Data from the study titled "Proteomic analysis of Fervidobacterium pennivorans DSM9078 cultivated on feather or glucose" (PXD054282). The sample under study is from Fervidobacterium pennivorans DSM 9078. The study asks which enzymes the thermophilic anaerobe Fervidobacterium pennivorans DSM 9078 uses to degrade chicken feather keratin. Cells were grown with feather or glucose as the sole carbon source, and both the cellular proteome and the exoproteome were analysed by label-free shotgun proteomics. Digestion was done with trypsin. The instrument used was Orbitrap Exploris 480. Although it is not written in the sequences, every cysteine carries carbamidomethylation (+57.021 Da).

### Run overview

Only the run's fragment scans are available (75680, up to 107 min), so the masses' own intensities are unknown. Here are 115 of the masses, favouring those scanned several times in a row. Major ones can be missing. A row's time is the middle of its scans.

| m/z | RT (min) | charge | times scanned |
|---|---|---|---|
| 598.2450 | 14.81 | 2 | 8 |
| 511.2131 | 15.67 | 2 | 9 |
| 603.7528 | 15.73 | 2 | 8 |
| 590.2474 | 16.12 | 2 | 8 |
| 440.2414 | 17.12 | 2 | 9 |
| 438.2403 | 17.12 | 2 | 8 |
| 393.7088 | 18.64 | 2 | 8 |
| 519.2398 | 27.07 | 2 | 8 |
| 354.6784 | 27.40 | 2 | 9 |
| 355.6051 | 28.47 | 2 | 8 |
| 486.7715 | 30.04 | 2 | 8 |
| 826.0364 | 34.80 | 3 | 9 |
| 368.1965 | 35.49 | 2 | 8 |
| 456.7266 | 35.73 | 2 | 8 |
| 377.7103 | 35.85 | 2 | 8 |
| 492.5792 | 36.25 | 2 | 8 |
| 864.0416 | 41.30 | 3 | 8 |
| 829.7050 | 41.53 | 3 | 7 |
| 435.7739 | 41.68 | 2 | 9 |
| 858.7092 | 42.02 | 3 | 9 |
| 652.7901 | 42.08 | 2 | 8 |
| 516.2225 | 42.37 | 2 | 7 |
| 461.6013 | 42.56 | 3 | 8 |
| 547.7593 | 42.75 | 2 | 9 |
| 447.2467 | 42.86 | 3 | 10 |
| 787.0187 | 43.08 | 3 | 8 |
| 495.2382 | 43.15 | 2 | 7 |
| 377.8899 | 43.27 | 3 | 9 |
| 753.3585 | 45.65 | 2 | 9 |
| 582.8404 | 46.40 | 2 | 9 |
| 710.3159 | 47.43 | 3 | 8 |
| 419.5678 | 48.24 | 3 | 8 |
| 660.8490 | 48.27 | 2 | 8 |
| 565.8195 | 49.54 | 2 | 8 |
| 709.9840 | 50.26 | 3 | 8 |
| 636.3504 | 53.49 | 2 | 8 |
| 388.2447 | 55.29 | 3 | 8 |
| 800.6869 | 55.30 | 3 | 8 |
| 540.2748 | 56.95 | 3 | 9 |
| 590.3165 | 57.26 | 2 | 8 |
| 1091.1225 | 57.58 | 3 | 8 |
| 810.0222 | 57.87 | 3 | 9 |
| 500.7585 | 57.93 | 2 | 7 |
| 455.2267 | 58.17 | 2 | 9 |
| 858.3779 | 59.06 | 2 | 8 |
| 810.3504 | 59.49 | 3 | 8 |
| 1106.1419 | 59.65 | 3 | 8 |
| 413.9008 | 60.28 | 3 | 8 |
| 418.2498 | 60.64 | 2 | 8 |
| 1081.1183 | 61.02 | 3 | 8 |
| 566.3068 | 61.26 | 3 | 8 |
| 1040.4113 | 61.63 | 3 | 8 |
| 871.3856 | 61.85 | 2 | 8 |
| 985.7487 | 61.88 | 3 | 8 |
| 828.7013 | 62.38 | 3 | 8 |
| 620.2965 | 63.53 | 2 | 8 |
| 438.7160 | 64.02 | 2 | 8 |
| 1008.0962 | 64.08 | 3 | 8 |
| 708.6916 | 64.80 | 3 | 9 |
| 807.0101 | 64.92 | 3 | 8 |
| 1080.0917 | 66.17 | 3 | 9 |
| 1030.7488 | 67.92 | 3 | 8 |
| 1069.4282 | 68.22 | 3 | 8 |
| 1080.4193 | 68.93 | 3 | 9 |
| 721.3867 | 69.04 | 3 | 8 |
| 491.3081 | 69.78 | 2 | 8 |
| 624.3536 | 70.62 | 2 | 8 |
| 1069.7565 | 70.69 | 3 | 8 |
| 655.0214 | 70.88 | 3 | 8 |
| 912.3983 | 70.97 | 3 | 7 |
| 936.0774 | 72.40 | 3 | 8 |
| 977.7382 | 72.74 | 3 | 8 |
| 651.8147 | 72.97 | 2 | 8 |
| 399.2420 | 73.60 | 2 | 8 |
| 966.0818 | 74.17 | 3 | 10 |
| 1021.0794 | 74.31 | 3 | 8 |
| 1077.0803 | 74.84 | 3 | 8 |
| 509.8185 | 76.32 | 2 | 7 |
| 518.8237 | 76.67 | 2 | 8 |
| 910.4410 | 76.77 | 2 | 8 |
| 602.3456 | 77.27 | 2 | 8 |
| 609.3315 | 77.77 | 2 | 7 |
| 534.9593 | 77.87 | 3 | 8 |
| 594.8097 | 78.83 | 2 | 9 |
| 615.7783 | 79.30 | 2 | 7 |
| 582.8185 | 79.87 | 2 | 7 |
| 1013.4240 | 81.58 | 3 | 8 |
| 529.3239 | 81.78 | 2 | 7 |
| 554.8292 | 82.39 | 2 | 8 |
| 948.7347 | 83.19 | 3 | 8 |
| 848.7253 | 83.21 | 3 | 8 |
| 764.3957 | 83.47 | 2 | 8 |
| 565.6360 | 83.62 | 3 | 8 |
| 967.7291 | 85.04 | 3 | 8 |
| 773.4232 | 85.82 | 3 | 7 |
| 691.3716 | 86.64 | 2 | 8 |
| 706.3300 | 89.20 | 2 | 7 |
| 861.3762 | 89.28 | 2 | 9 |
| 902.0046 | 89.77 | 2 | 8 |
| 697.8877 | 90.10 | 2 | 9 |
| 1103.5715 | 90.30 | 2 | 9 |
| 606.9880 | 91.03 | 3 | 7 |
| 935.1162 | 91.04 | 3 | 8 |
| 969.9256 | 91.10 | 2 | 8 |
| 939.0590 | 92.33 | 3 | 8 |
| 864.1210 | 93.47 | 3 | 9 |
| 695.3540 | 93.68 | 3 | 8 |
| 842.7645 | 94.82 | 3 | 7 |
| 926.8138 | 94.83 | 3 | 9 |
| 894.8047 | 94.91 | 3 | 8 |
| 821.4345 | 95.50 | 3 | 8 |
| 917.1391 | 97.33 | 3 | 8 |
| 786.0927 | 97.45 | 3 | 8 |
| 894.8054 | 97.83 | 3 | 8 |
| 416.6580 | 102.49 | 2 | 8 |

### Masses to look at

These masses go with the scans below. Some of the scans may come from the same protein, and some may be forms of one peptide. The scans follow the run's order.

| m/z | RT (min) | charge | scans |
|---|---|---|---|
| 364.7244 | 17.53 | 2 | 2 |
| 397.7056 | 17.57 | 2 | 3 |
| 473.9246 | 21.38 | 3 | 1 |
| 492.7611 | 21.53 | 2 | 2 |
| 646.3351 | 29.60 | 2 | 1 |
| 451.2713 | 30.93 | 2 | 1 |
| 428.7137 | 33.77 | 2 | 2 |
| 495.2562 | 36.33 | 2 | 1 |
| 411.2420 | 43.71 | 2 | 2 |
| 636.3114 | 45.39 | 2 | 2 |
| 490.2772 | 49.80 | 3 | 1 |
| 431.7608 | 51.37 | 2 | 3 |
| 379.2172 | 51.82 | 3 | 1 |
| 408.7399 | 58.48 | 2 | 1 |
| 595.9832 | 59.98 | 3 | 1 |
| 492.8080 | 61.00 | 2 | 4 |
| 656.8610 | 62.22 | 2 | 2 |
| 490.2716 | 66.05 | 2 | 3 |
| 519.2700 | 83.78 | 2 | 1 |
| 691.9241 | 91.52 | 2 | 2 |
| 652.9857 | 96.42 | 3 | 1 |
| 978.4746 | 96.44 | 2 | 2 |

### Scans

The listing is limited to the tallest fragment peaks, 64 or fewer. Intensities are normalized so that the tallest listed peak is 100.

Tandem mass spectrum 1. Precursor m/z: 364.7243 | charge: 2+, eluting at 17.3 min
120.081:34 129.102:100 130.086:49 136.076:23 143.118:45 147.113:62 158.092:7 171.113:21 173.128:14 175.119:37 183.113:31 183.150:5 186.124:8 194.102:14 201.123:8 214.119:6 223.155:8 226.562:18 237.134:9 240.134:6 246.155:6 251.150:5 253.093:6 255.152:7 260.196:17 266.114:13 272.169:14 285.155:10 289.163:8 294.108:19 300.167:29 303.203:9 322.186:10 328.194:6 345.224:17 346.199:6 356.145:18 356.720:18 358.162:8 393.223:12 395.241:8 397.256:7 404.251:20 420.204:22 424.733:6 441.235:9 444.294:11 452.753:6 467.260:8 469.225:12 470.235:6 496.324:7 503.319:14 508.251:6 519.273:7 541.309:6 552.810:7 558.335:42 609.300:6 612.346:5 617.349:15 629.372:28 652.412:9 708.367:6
Possible identities:
1. VANVVAR, 0.99
From: Uncharacterized protein (Ferpe_1735, H9UE45)
Peak identities:
143.118 a2
558.335 y5
175.119 y1
629.372 y6
171.113 b2
345.224 y3
444.294 y4
285.155 b3
158.092 y1-NH3
541.309 y5-NH3
328.194 y3-NH3
246.155 y2
612.346 y6-NH3

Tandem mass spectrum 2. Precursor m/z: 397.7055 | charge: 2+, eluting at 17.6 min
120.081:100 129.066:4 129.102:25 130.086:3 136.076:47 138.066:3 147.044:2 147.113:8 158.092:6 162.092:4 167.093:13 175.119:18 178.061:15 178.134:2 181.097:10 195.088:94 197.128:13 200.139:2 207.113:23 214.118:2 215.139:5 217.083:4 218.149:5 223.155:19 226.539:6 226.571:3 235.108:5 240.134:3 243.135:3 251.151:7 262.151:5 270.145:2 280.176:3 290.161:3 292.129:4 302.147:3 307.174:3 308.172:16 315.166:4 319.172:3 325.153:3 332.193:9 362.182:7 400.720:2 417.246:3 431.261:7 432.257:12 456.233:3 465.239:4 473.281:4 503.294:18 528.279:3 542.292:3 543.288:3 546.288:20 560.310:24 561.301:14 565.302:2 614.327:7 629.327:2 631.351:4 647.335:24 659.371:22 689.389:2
Possible identities:
1. FSEVNAK, 0.99
From: Uncharacterized protein (Ferpe_1735, H9UE45)
Peak identities:
120.081 F immonium
129.102 y1-H2O
647.335 y6
207.113 a2
332.193 y3
147.113 y1
431.261 y4
235.108 b2
218.149 y2
315.166 y3-NH3
130.086 y1-NH3
542.292 y5-H2O
200.139 y2-H2O
629.327 y6-H2O
Another precursor seems to contribute: YQAISGR (2+), giving y1 175.119, b2 292.129, y3 319.172, y4 432.257, y5 503.294, y6 631.351

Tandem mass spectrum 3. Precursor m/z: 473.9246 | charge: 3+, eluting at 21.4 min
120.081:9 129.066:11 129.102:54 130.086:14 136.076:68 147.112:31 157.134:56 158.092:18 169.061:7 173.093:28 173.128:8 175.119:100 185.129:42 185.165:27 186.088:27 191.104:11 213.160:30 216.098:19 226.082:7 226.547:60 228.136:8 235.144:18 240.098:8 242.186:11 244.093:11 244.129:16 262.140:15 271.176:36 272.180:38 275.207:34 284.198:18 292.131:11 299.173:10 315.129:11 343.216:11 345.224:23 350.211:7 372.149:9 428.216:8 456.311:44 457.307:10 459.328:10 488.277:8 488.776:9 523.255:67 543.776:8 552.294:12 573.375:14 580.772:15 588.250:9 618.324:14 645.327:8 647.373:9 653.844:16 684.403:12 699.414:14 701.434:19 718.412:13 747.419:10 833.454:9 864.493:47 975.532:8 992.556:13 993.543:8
Possible identities:
1. IANEQYQNAIKK, 0.99
From: Carbohydrate ABC transporter substrate-binding protein, CUT1 family (Ferpe_0815, H9UBN8)
Peak identities:
136.076 Y immonium
157.134 a2
129.102 y1-H2O
864.493 y7
185.129 b2
271.176 a3
275.207 y2
147.112 y1
701.434 y6
653.844 y11 2+
573.375 y5
130.086 y1-NH3
618.324 y10 2+
992.556 y8
552.294 y9-H2O 2+
684.403 y6-NH3
315.129 internal ANE
299.173 b3
459.328 y4
428.216 b4
645.327 y11-NH3 2+
975.532 y8-NH3

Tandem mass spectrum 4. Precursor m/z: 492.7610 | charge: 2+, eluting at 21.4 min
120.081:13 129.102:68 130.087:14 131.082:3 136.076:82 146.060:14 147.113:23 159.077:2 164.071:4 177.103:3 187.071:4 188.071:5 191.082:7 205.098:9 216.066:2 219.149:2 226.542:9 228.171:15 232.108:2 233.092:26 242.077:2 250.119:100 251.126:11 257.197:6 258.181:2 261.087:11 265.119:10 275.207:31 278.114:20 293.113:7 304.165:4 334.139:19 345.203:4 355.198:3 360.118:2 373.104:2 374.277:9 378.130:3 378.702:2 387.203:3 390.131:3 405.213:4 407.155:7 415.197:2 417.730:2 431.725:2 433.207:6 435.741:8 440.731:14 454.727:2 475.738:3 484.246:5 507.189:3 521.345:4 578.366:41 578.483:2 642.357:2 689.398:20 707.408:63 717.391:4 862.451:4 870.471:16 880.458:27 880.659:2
Possible identities:
1. NYEGFVKK, 0.99
From: Protein translocase subunit SecY (secY, H9UD77)
Peak identities:
250.119 a2
136.076 Y immonium
129.102 y1-H2O
707.408 y6
578.366 y5
275.207 y2
147.113 y1
278.114 b2
689.398 y6-H2O
334.139 internal EGF
870.471 y7
228.171 internal VK
130.087 y1-NH3
120.081 F immonium
261.087 b2-NH3
265.119 internal YE-CO
205.098 internal GF
374.277 y3
435.741 y7 2+
407.155 b3
293.113 internal YE
257.197 y2-H2O
433.207 internal EGFV
484.246 prec-NH3 2+
521.345 y4
345.203 y6-H2O 2+
187.071 internal EG
304.165 internal GFV
177.103 internal GF-CO
390.131 b3-NH3
159.077 internal EG-CO
258.181 y2-NH3

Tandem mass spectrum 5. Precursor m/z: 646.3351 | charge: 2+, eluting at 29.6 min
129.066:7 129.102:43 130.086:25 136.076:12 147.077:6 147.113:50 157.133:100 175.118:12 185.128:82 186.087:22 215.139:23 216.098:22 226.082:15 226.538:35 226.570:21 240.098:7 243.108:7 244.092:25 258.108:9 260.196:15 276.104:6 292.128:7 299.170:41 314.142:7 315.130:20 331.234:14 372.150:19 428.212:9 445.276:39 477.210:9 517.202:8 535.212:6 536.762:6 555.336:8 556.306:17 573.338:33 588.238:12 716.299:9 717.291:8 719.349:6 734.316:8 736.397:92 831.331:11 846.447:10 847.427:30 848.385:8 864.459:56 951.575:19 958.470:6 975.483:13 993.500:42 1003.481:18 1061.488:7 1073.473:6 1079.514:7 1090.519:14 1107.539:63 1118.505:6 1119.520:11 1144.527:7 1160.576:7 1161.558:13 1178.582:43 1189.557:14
Compared with scan 3, the neutral mass is about 128.10 Da lighter. Shared peaks include scan 3's b2, b3, b4 and y1. Moved by the same mass: that scan's y4 to 331.234 (y3 here), y5 to 445.276 (y4 here), y6 to 573.338 (y5 here), y7 to 736.397 (y6 here), y8 to 864.459 (y7 here).
Possible identities:
1. IANEQYQNAIK, 0.99
From: Carbohydrate ABC transporter substrate-binding protein, CUT1 family (Ferpe_0815, H9UBN8)
Peak identities:
157.133 a2
736.397 y6
185.128 b2
1107.539 y9
864.459 y7
147.113 y1
1178.582 y10
129.102 y1-H2O
993.500 y8
299.170 b3
445.276 y4
573.338 y5
847.427 y7-NH3
244.092 internal NE
130.086 y1-NH3
216.098 internal NE-CO
186.087 internal AN
315.130 internal ANE
372.150 internal NEQ
556.306 y5-NH3
226.082 internal NE-H2O
260.196 y2
1090.519 y9-NH3
331.234 y3
975.483 y8-H2O
1161.558 y10-NH3
136.076 Y immonium
258.108 internal EQ
477.210 internal YQNA
428.212 b4
240.098 internal EQ-H2O
292.128 internal QY
243.108 internal QN
1160.576 y10-H2O
535.212 internal NEQY

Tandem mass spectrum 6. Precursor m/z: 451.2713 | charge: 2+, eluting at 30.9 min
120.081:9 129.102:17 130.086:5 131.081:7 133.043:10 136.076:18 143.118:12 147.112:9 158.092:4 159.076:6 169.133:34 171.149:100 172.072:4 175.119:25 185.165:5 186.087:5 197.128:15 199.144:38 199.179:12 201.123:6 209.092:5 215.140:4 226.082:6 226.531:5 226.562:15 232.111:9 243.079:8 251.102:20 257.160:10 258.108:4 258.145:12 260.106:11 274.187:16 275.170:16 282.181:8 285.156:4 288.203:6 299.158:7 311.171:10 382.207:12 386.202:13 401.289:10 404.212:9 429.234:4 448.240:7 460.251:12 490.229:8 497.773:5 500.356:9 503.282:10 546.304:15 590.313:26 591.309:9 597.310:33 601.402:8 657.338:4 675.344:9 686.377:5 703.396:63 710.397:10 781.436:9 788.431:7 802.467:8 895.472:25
Possible identities:
1. VVLSVEQK, 0.99
From: Uncharacterized protein (Ferpe_1735, H9UE45)
Peak identities:
171.149 a2
703.396 y6
199.144 b2
590.313 y5
129.102 y1-H2O
275.170 y2
386.202 y3-H2O
258.145 y2-NH3
257.160 y2-H2O
503.282 y4
404.212 y3
147.112 y1
802.467 y7
130.086 y1-NH3
429.234 internal LSVE

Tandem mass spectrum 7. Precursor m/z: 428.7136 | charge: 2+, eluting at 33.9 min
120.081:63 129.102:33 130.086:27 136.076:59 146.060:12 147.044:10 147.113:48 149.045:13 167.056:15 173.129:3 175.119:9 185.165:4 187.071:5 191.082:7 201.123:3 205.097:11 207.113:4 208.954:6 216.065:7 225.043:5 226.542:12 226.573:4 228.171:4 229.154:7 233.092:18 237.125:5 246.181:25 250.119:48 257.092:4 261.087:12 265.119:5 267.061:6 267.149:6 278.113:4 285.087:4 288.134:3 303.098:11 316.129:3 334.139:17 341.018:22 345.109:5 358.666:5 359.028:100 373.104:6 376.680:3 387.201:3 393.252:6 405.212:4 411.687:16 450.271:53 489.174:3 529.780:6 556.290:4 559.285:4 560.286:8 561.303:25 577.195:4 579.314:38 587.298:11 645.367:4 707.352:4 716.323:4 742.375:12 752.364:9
Compared with scan 4, the neutral mass is about 128.09 Da lighter. The peaks in common include scan 4's b2 and y1. Shifted by that mass: that scan's y3 to 246.181 (y2 here), y4 to 393.252 (y3 here), y5 to 450.271 (y4 here), y6 to 579.314 (y5 here), y7 to 742.375 (y6 here).
Possible identities:
1. NYEGFVK, 0.99
From: Protein translocase subunit SecY (secY, H9UD77)
Peak identities:
120.081 F immonium
136.076 Y immonium
450.271 y4
250.119 a2
147.113 y1
579.314 y5
129.102 y1-H2O
130.086 y1-NH3
246.181 y2
561.303 y5-H2O
334.139 internal EGF
742.375 y6
261.087 b2-NH3
205.097 internal GF
229.154 y2-NH3
393.252 y3
187.071 internal EG
278.113 b2
228.171 y2-H2O
316.129 internal EGF-H2O

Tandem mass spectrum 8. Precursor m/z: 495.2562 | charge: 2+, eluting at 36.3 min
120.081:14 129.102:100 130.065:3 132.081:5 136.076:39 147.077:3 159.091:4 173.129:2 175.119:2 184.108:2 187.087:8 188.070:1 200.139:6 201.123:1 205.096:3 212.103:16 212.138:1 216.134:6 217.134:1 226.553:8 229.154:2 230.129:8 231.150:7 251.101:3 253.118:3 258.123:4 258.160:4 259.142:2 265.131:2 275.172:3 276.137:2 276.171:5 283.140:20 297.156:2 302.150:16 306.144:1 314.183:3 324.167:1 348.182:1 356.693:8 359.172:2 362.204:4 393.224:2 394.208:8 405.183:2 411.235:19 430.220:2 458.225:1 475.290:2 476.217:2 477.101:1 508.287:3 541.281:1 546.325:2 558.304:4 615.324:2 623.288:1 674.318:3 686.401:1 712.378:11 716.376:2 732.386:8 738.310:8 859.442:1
Possible identities:
1. AWGEALSKQ, 0.80
From: Protein translocase subunit SecY (secY, H9UD77), if the peptide is right
Peak identities:
230.129 a2
732.386 y7
159.091 W immonium
258.123 b2
362.204 y3
147.077 y1
275.172 y2
546.325 y5
475.290 y4

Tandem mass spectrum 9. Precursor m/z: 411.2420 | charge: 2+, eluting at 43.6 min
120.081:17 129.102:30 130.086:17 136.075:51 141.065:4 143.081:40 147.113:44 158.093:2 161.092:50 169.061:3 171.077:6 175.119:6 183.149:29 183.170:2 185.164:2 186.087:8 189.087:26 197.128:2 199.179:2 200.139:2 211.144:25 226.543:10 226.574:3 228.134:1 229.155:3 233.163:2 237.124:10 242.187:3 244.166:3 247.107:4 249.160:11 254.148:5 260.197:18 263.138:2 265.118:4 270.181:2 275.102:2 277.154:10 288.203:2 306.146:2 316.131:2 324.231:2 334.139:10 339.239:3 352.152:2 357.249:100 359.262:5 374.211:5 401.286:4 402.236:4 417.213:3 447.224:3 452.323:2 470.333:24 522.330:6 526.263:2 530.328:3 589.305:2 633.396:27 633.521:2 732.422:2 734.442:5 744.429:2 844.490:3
Possible identities:
1. STYLPIK, 0.99
From: Protein translocase subunit SecY (secY, H9UD77)
Peak identities:
357.249 y3
136.075 Y immonium
161.092 a2
147.113 y1
129.102 y1-H2O
183.149 internal LP-CO
633.396 y5
189.087 b2
211.144 internal LP
470.333 y4
260.197 y2
130.086 y1-NH3
249.160 internal YL-CO
334.139 b3-H2O
277.154 internal YL
237.124 internal TY-CO
171.077 b2-H2O
734.442 y6
247.107 internal TY-H2O
265.118 internal TY
402.236 prec-H2O 2+
339.239 y3-H2O
447.224 b4-H2O
242.187 y2-H2O
352.152 b3
452.323 y4-H2O

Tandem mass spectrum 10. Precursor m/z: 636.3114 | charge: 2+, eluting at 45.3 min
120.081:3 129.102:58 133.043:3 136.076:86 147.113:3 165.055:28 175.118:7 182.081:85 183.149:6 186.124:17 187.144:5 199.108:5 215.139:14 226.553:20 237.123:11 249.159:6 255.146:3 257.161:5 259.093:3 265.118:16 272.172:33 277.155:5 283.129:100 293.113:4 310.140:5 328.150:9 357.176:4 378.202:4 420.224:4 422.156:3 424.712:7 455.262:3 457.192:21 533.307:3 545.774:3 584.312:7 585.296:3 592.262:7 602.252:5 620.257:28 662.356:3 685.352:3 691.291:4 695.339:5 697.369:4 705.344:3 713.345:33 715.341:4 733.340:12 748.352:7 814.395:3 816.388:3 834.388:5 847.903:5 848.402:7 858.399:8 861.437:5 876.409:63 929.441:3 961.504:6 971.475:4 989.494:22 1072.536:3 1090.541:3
Possible identities:
1. AGKPTEEYITY, 0.99
From: Protein translocase subunit SecY (secY, H9UD77)
Peak identities:
283.129 y2
136.076 Y immonium
182.081 y1
876.409 b8
713.345 b7
620.257 internal PTEEY
989.494 b9
457.192 internal PTEE
186.124 internal GK
265.118 y2-H2O
215.139 internal IT
733.340 internal PTEEYI
328.150 internal PTE
858.399 b8-H2O
961.504 a9
249.159 internal YI-CO
187.144 internal IT-CO
257.161 b3
695.339 b7-H2O
310.140 internal PTE-H2O
277.155 internal YI
199.108 internal PT
378.202 y3-H2O
357.176 b7 2+
293.113 internal EY
971.475 b9-H2O
1090.541 b10
455.262 b5
545.774 b10 2+
422.156 internal EEY
259.093 internal EE
1072.536 b10-H2O
685.352 a7

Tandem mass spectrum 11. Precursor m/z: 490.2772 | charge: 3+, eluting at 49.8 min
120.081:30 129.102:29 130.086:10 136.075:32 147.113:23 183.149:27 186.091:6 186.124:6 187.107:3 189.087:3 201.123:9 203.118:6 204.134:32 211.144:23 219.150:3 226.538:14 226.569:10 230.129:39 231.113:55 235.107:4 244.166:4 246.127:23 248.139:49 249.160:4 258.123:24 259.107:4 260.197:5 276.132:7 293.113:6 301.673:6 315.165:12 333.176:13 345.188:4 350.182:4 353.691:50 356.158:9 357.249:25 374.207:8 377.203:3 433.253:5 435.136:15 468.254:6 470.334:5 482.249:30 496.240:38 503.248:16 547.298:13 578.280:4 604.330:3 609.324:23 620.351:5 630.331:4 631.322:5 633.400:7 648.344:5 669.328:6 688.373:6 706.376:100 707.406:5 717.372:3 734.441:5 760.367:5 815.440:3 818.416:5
Against scan 9, this peptide measures about 647.34 Da heavier. Shared peaks include that scan's y1, y2, y3, y4, y5 and y6.
Possible identities:
1. RIYGGTSTYLPIK, 0.99
From: Protein translocase subunit SecY (secY, H9UD77)
Peak identities:
136.075 Y immonium
129.102 y1-H2O
357.249 y3
147.113 y1
547.298 b5
130.086 y1-NH3
633.400 y5
734.441 y6
620.351 a6
260.197 y2
433.253 b3
648.344 b6
631.322 b6-NH3
470.334 y4
818.416 b8-H2O
630.331 b6-H2O
717.372 b7-H2O
Another precursor seems to contribute: QFPLYEGK (2+), giving y2 204.134, b2 276.132, y3 333.176, y4 496.240, y5 609.324, y6 706.376

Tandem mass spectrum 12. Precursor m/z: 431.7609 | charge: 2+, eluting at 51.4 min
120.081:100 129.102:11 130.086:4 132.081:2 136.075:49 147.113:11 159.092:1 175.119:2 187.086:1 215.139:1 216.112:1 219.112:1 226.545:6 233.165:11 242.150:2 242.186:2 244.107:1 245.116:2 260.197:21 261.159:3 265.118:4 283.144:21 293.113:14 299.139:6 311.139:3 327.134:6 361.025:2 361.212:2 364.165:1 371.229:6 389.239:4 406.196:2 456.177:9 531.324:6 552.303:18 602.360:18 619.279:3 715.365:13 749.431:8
Possible identities:
1. IFAGIVSR, 0.85
From: Protein translocase subunit SecY (secY, H9UD77)
Peak identities:
120.081 F immonium
602.360 y6
233.165 a2
749.431 y7
531.324 y5
261.159 b2
175.119 y1
242.150 internal AGI

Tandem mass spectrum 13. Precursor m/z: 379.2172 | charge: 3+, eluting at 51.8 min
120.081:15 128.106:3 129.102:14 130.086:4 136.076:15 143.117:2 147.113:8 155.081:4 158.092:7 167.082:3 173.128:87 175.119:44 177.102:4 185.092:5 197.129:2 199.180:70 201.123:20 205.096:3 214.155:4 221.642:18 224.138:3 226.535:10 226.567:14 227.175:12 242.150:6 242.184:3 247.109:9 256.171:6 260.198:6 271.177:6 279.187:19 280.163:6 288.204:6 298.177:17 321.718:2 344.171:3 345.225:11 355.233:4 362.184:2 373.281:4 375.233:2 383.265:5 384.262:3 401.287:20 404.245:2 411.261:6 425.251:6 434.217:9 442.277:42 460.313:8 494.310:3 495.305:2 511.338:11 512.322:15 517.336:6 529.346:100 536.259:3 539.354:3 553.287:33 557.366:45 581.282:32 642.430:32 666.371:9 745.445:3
Possible identities:
1. RYGGFIPGIR, 0.99
From: Protein translocase subunit SecY (secY, H9UD77)
Peak identities:
175.119 y1
442.277 y4
553.287 a5
581.282 b5
221.642 y4 2+
136.076 Y immonium
120.081 F immonium
345.225 y3
434.217 b4
158.092 y1-NH3
271.177 y2-NH3
288.204 y2
425.251 y4-NH3
Another precursor seems to contribute: SIPSLLK (2+), giving y1 147.113, b2 201.123, y2 260.198, b3 298.177, y3 373.281, y4 460.313, y5 557.366

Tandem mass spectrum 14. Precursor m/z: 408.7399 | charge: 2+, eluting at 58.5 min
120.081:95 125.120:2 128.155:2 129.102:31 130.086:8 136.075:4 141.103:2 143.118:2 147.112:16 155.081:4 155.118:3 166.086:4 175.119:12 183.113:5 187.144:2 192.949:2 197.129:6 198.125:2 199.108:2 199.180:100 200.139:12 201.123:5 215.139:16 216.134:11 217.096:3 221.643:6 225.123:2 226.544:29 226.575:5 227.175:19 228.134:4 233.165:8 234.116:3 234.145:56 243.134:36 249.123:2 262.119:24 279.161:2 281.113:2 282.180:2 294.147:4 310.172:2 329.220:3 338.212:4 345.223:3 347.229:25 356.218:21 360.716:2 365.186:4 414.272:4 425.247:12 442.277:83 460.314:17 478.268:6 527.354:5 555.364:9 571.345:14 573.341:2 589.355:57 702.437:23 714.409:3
Against scan 13, the neutral mass is about 319.16 Da lighter. Shared peaks include scan 13's y1, y3, y4 and y4 2+. Shifted by that mass: that scan's b5 to 262.119 (b3 here).
Possible identities:
1. GGFIPGIR, 0.98
From: Protein translocase subunit SecY (secY, H9UD77)
Peak identities:
120.081 F immonium
442.277 y4
262.119 b3
702.437 y6
425.247 y4-NH3
175.119 y1
555.364 y5
221.643 y4 2+
345.223 y3

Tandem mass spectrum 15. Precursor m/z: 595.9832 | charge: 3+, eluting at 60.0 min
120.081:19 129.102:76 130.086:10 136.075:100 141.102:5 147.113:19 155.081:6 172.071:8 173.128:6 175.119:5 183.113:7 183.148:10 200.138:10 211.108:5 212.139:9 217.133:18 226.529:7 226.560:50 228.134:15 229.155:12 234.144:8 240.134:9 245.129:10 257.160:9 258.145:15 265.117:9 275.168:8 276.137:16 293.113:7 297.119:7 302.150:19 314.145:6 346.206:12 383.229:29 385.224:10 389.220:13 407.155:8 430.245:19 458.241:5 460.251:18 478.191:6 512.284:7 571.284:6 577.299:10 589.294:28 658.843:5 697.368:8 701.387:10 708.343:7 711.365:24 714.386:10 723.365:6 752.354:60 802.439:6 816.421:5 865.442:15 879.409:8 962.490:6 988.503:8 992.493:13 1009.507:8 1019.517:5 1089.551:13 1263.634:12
Possible identities:
1. LNLENITGEKAEELGR, 0.90
From: Uncharacterized protein (Ferpe_1735, H9UE45)
Peak identities:
228.134 b2
1089.551 y10
200.138 a2
988.503 y9
802.439 y7
723.365 y13 2+
658.843 y12 2+
175.119 y1
211.108 b2-NH3

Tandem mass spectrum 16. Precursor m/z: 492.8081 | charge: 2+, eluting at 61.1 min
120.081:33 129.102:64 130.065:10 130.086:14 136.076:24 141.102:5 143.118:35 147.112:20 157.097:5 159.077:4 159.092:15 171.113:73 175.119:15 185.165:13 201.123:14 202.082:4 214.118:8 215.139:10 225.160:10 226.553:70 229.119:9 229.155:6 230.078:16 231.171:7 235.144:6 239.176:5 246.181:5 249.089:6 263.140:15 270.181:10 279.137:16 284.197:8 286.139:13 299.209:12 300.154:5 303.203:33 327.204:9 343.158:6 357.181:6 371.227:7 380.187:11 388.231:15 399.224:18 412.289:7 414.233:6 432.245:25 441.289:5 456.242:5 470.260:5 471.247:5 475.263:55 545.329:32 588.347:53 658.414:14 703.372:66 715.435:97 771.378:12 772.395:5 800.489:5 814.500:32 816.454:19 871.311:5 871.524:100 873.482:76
Possible identities:
1. IGVGIIEGVK, 0.99
From: Carbohydrate ABC transporter substrate-binding protein, CUT1 family (Ferpe_0815, H9UBN8)
Peak identities:
871.524 y9
715.435 y7
171.113 b2
129.102 y1-H2O
143.118 a2
303.203 y3
545.329 y5
814.500 y8
432.245 y4
147.112 y1
130.086 y1-NH3
658.414 y6
286.139 internal EGV
299.209 a4
270.181 b3
327.204 b4
214.118 internal GVG
414.233 y4-H2O
229.155 y2-NH3
246.181 y2
300.154 internal IEG
Another precursor seems to contribute: LGLDLSGGVR (2+), giving y1 175.119, b3 284.197, y4 388.231, b4 399.224, y5 475.263, y6 588.347, y7 703.372, y8 816.454, y9 873.482

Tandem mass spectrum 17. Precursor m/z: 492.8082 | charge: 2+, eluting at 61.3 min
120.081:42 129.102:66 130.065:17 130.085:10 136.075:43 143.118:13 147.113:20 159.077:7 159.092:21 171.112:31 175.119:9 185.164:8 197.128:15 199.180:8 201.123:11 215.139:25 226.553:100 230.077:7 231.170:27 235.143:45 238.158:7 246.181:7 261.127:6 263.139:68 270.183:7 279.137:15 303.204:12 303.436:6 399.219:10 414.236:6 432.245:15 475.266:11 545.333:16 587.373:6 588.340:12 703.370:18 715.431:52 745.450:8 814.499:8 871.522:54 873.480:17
The same precursor as scan 16 and at about the same time. Recurring here: that scan's y1, y2, y3, y4, y5, y7, y8 and y9.
Possible identities:
1. IGVGIIEGVK, 0.99
From: Carbohydrate ABC transporter substrate-binding protein, CUT1 family (Ferpe_0815, H9UBN8)
Peak identities:
129.102 y1-H2O
871.522 y9
715.431 y7
171.112 b2
147.113 y1
545.333 y5
432.245 y4
143.118 a2
303.204 y3
130.085 y1-NH3
814.499 y8
246.181 y2
270.183 b3
414.236 y4-H2O

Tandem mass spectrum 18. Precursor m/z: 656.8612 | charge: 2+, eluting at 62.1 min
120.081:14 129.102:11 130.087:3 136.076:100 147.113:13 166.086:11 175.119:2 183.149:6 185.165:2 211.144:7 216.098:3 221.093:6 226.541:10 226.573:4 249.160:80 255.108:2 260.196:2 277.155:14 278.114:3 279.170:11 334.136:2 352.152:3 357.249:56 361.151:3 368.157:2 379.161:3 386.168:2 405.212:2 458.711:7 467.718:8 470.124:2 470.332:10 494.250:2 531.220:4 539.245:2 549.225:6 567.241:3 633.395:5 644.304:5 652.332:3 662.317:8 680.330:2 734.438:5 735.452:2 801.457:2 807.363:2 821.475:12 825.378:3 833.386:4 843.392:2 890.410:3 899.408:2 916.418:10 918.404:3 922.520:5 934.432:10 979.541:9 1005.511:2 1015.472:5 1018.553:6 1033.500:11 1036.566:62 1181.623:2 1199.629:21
Relative to scan 11, the neutral mass is about 156.10 Da lighter. The peaks in common include that scan's y1, y2, y3, y4, y5 and y6. Shifted by that mass: scan 11's b3 to 277.155 (b2 here).
Possible identities:
1. IYGGTSTYLPIK, 0.99
From: Protein translocase subunit SecY (secY, H9UD77)
Peak identities:
136.076 Y immonium
249.160 a2
1036.566 y10
357.249 y3
1199.629 y11
277.155 b2
147.113 y1
821.475 y7
129.102 y1-H2O
470.332 y4
979.541 y9
662.317 b7-H2O
211.144 internal LP
183.149 internal LP-CO
1018.553 y10-H2O
221.093 internal YG
633.395 y5
922.520 y8
734.438 y6
278.114 internal YGG
130.087 y1-NH3
825.378 b8-H2O
352.152 internal STY
216.098 internal GGT
379.161 internal YGGT
652.332 a7
680.330 b7
843.392 b8
1181.623 y11-H2O
260.196 y2

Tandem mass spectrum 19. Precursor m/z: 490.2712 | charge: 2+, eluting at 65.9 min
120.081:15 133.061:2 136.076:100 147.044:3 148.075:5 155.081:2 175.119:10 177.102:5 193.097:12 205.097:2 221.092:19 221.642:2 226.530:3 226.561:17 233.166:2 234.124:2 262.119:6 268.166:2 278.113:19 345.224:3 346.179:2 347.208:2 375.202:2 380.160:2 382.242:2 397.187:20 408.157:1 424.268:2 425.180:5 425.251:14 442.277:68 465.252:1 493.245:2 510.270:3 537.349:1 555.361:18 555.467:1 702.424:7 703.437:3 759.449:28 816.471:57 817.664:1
Compared with scan 13, this peptide measures about 156.10 Da lighter. Shared peaks include that scan's y1, y3, y4 and y4 2+. Shifted by that mass: that scan's b4 to 278.113 (b3 here), b5 to 425.180 (b4 here).
Possible identities:
1. YGGFIPGIR, 0.99
From: Protein translocase subunit SecY (secY, H9UD77)
Peak identities:
136.076 Y immonium
442.277 y4
816.471 y8
759.449 y7
397.187 a4
278.113 b3
221.092 b2
555.361 y5
120.081 F immonium
425.251 y4-NH3
193.097 a2
175.119 y1
702.424 y6
262.119 internal GGF
425.180 b4
177.102 internal GF-CO
345.224 y3
155.081 internal PG
205.097 internal GF
221.642 y4 2+
268.166 internal IPG
375.202 internal GGFI
424.268 y4-H2O

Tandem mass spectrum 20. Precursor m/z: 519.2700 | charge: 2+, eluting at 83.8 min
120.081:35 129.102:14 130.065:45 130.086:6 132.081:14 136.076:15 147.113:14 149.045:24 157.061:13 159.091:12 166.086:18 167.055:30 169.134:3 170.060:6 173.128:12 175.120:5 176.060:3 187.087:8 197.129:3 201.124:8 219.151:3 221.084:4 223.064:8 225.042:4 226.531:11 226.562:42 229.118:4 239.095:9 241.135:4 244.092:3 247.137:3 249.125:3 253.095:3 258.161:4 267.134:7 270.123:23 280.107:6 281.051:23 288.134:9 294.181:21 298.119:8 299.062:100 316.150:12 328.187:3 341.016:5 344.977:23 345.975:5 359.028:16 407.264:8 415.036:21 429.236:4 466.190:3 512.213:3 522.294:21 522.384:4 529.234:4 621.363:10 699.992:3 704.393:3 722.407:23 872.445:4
Possible identities: unknown

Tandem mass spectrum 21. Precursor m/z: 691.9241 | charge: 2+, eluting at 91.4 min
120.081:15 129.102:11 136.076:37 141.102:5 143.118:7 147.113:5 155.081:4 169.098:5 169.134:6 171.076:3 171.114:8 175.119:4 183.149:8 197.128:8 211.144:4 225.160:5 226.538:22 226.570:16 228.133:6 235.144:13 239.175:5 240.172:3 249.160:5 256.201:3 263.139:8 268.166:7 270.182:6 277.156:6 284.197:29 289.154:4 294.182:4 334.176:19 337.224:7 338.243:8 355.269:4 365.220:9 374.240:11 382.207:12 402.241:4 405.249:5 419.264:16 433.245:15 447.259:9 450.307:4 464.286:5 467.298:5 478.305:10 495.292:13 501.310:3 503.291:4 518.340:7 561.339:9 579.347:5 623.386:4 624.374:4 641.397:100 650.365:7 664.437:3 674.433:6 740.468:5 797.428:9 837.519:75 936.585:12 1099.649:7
Possible identities:
1. LGIYVPVPGINIK, 0.99
From: Protein translocase subunit SecY (secY, H9UD77)
Peak identities:
641.397 y6
837.519 y8
136.076 Y immonium
284.197 b3
334.176 internal GIY
419.264 y8 2+
433.245 internal GIYV
495.292 internal PGINI
235.144 internal YV-CO
936.585 y9
382.207 internal PGIN
129.102 y1-H2O
374.240 y3
447.259 b4
197.128 internal VP
263.139 internal YV
171.114 b2
268.166 internal PGI
1099.649 y10
143.118 a2
277.156 internal IY
228.133 internal IN
169.134 internal VP-CO
740.468 y7
464.286 internal PVPGI
147.113 y1
249.160 internal IY-CO
294.182 internal PVP
624.374 y6-NH3
155.081 internal PG
256.201 a3

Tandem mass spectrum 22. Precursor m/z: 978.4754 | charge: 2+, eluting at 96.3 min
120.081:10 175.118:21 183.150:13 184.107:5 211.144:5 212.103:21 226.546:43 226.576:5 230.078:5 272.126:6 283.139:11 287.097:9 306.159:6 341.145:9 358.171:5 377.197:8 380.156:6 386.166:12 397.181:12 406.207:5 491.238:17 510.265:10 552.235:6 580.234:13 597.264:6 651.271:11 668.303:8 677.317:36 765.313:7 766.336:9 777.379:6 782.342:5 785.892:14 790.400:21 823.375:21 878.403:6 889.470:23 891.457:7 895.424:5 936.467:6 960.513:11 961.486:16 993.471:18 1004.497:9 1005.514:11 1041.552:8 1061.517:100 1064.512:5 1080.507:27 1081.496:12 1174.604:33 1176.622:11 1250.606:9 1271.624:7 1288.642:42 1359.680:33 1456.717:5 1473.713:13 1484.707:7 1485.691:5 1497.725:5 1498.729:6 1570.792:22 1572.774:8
Possible identities:
1. VGDNPNANIGDVIWNAMR, 0.99
From: Carbohydrate ABC transporter substrate-binding protein, CUT1 family (Ferpe_0815, H9UBN8)
Peak identities:
1061.517 y9
1288.642 y11
677.317 y5
1174.604 y10
1359.680 y12
889.470 y7
1570.792 y14
790.400 y6
175.118 y1
212.103 internal NP
491.238 y4
785.892 y14 2+
580.234 b6-NH3
1473.713 y13
386.166 b4
397.181 internal NPNA
283.139 internal PNA
651.271 b7-NH3
510.265 internal PNANI
1004.497 y8
287.097 internal GDN
668.303 b7
377.197 y3
765.313 b8-NH3
1271.624 y11-NH3
272.126 b3
306.159 y2
777.379 y14-NH3 2+
878.403 b9-NH3
597.264 b6
782.342 b8
895.424 b9
230.078 internal DN
184.107 internal NP-CO
358.171 a4

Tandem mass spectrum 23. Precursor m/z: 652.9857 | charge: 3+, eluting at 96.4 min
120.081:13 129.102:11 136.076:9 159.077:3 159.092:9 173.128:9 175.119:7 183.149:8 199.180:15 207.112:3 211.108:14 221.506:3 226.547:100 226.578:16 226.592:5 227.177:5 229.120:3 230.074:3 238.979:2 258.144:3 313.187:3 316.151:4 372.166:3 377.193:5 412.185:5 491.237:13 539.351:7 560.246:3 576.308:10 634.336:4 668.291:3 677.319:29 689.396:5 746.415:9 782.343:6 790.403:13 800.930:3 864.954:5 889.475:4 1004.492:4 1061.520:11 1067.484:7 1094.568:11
Possible identities:
1. VGDNPNANIGDVIWNAMR as its M+1 isotope, 0.99
From: Carbohydrate ABC transporter substrate-binding protein, CUT1 family (Ferpe_0815, H9UBN8)
Peak identities:
677.319 y5
790.403 y6
491.237 y4
129.102 a2
1061.520 y9
159.092 W immonium
175.119 y1
1067.484 b11
782.343 b8
377.193 y3
889.475 y7
1004.492 y8
668.291 b7
372.166 internal WNA

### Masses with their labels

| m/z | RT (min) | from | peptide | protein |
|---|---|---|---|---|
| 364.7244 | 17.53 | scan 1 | VANVVAR | Uncharacterized protein (H9UE45) |
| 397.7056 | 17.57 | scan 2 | FSEVNAK | Uncharacterized protein (H9UE45) |
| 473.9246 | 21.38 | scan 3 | IANEQYQNAIKK | Carbohydrate ABC transporter substrate-binding protein, CUT1 family (H9UBN8) |
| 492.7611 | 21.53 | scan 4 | NYEGFVKK | secY |
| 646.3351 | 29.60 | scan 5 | IANEQYQNAIK | Carbohydrate ABC transporter substrate-binding protein, CUT1 family (H9UBN8) |
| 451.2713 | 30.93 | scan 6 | VVLSVEQK | Uncharacterized protein (H9UE45) |
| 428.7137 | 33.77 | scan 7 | NYEGFVK | secY |
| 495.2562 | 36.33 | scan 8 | AWGEALSKQ (uncertain) | secY, if the peptide is right |
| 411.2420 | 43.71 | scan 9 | STYLPIK | secY |
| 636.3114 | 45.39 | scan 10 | AGKPTEEYITY | secY |
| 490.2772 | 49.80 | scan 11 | RIYGGTSTYLPIK | secY |
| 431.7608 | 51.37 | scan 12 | IFAGIVSR | secY |
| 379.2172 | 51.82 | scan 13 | RYGGFIPGIR | secY |
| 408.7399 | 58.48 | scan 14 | GGFIPGIR | secY |
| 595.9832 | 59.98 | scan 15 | LNLENITGEKAEELGR | Uncharacterized protein (H9UE45) |
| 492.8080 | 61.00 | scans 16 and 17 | IGVGIIEGVK | Carbohydrate ABC transporter substrate-binding protein, CUT1 family (H9UBN8) |
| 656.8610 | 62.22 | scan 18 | IYGGTSTYLPIK | secY |
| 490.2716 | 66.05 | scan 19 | YGGFIPGIR | secY |
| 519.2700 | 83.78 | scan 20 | unassigned | - |
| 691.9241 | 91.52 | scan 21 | LGIYVPVPGINIK | secY |
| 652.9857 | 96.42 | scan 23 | VGDNPNANIGDVIWNAMR as its M+1 isotope | Carbohydrate ABC transporter substrate-binding protein, CUT1 family (H9UBN8) |
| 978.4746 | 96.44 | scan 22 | VGDNPNANIGDVIWNAMR | Carbohydrate ABC transporter substrate-binding protein, CUT1 family (H9UBN8) |

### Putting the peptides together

- Scans 1, 2, 6 and 15: 4 peptides of Uncharacterized protein (Ferpe_1735, H9UE45). These scans cover residues 91-97, 122-129, 176-191 and 193-199 of its 259 residues.
- Scans 3, 5, 16, 17, 22 and 23: 4 peptides of Carbohydrate ABC transporter substrate-binding protein, CUT1 family (Ferpe_0815, H9UBN8). These scans cover residues 358-367, 385-402 and 417-428 of its 434 residues.
- Scans 4, 7, 9, 10, 11, 12, 13, 14, 18, 19 and 21: 11 peptides of Protein translocase subunit SecY (secY, H9UD77). These scans cover residues 30-42, 188-195, 249-261, 334-354 and 414-421 of its 428 residues. Scan 8 may belong here too.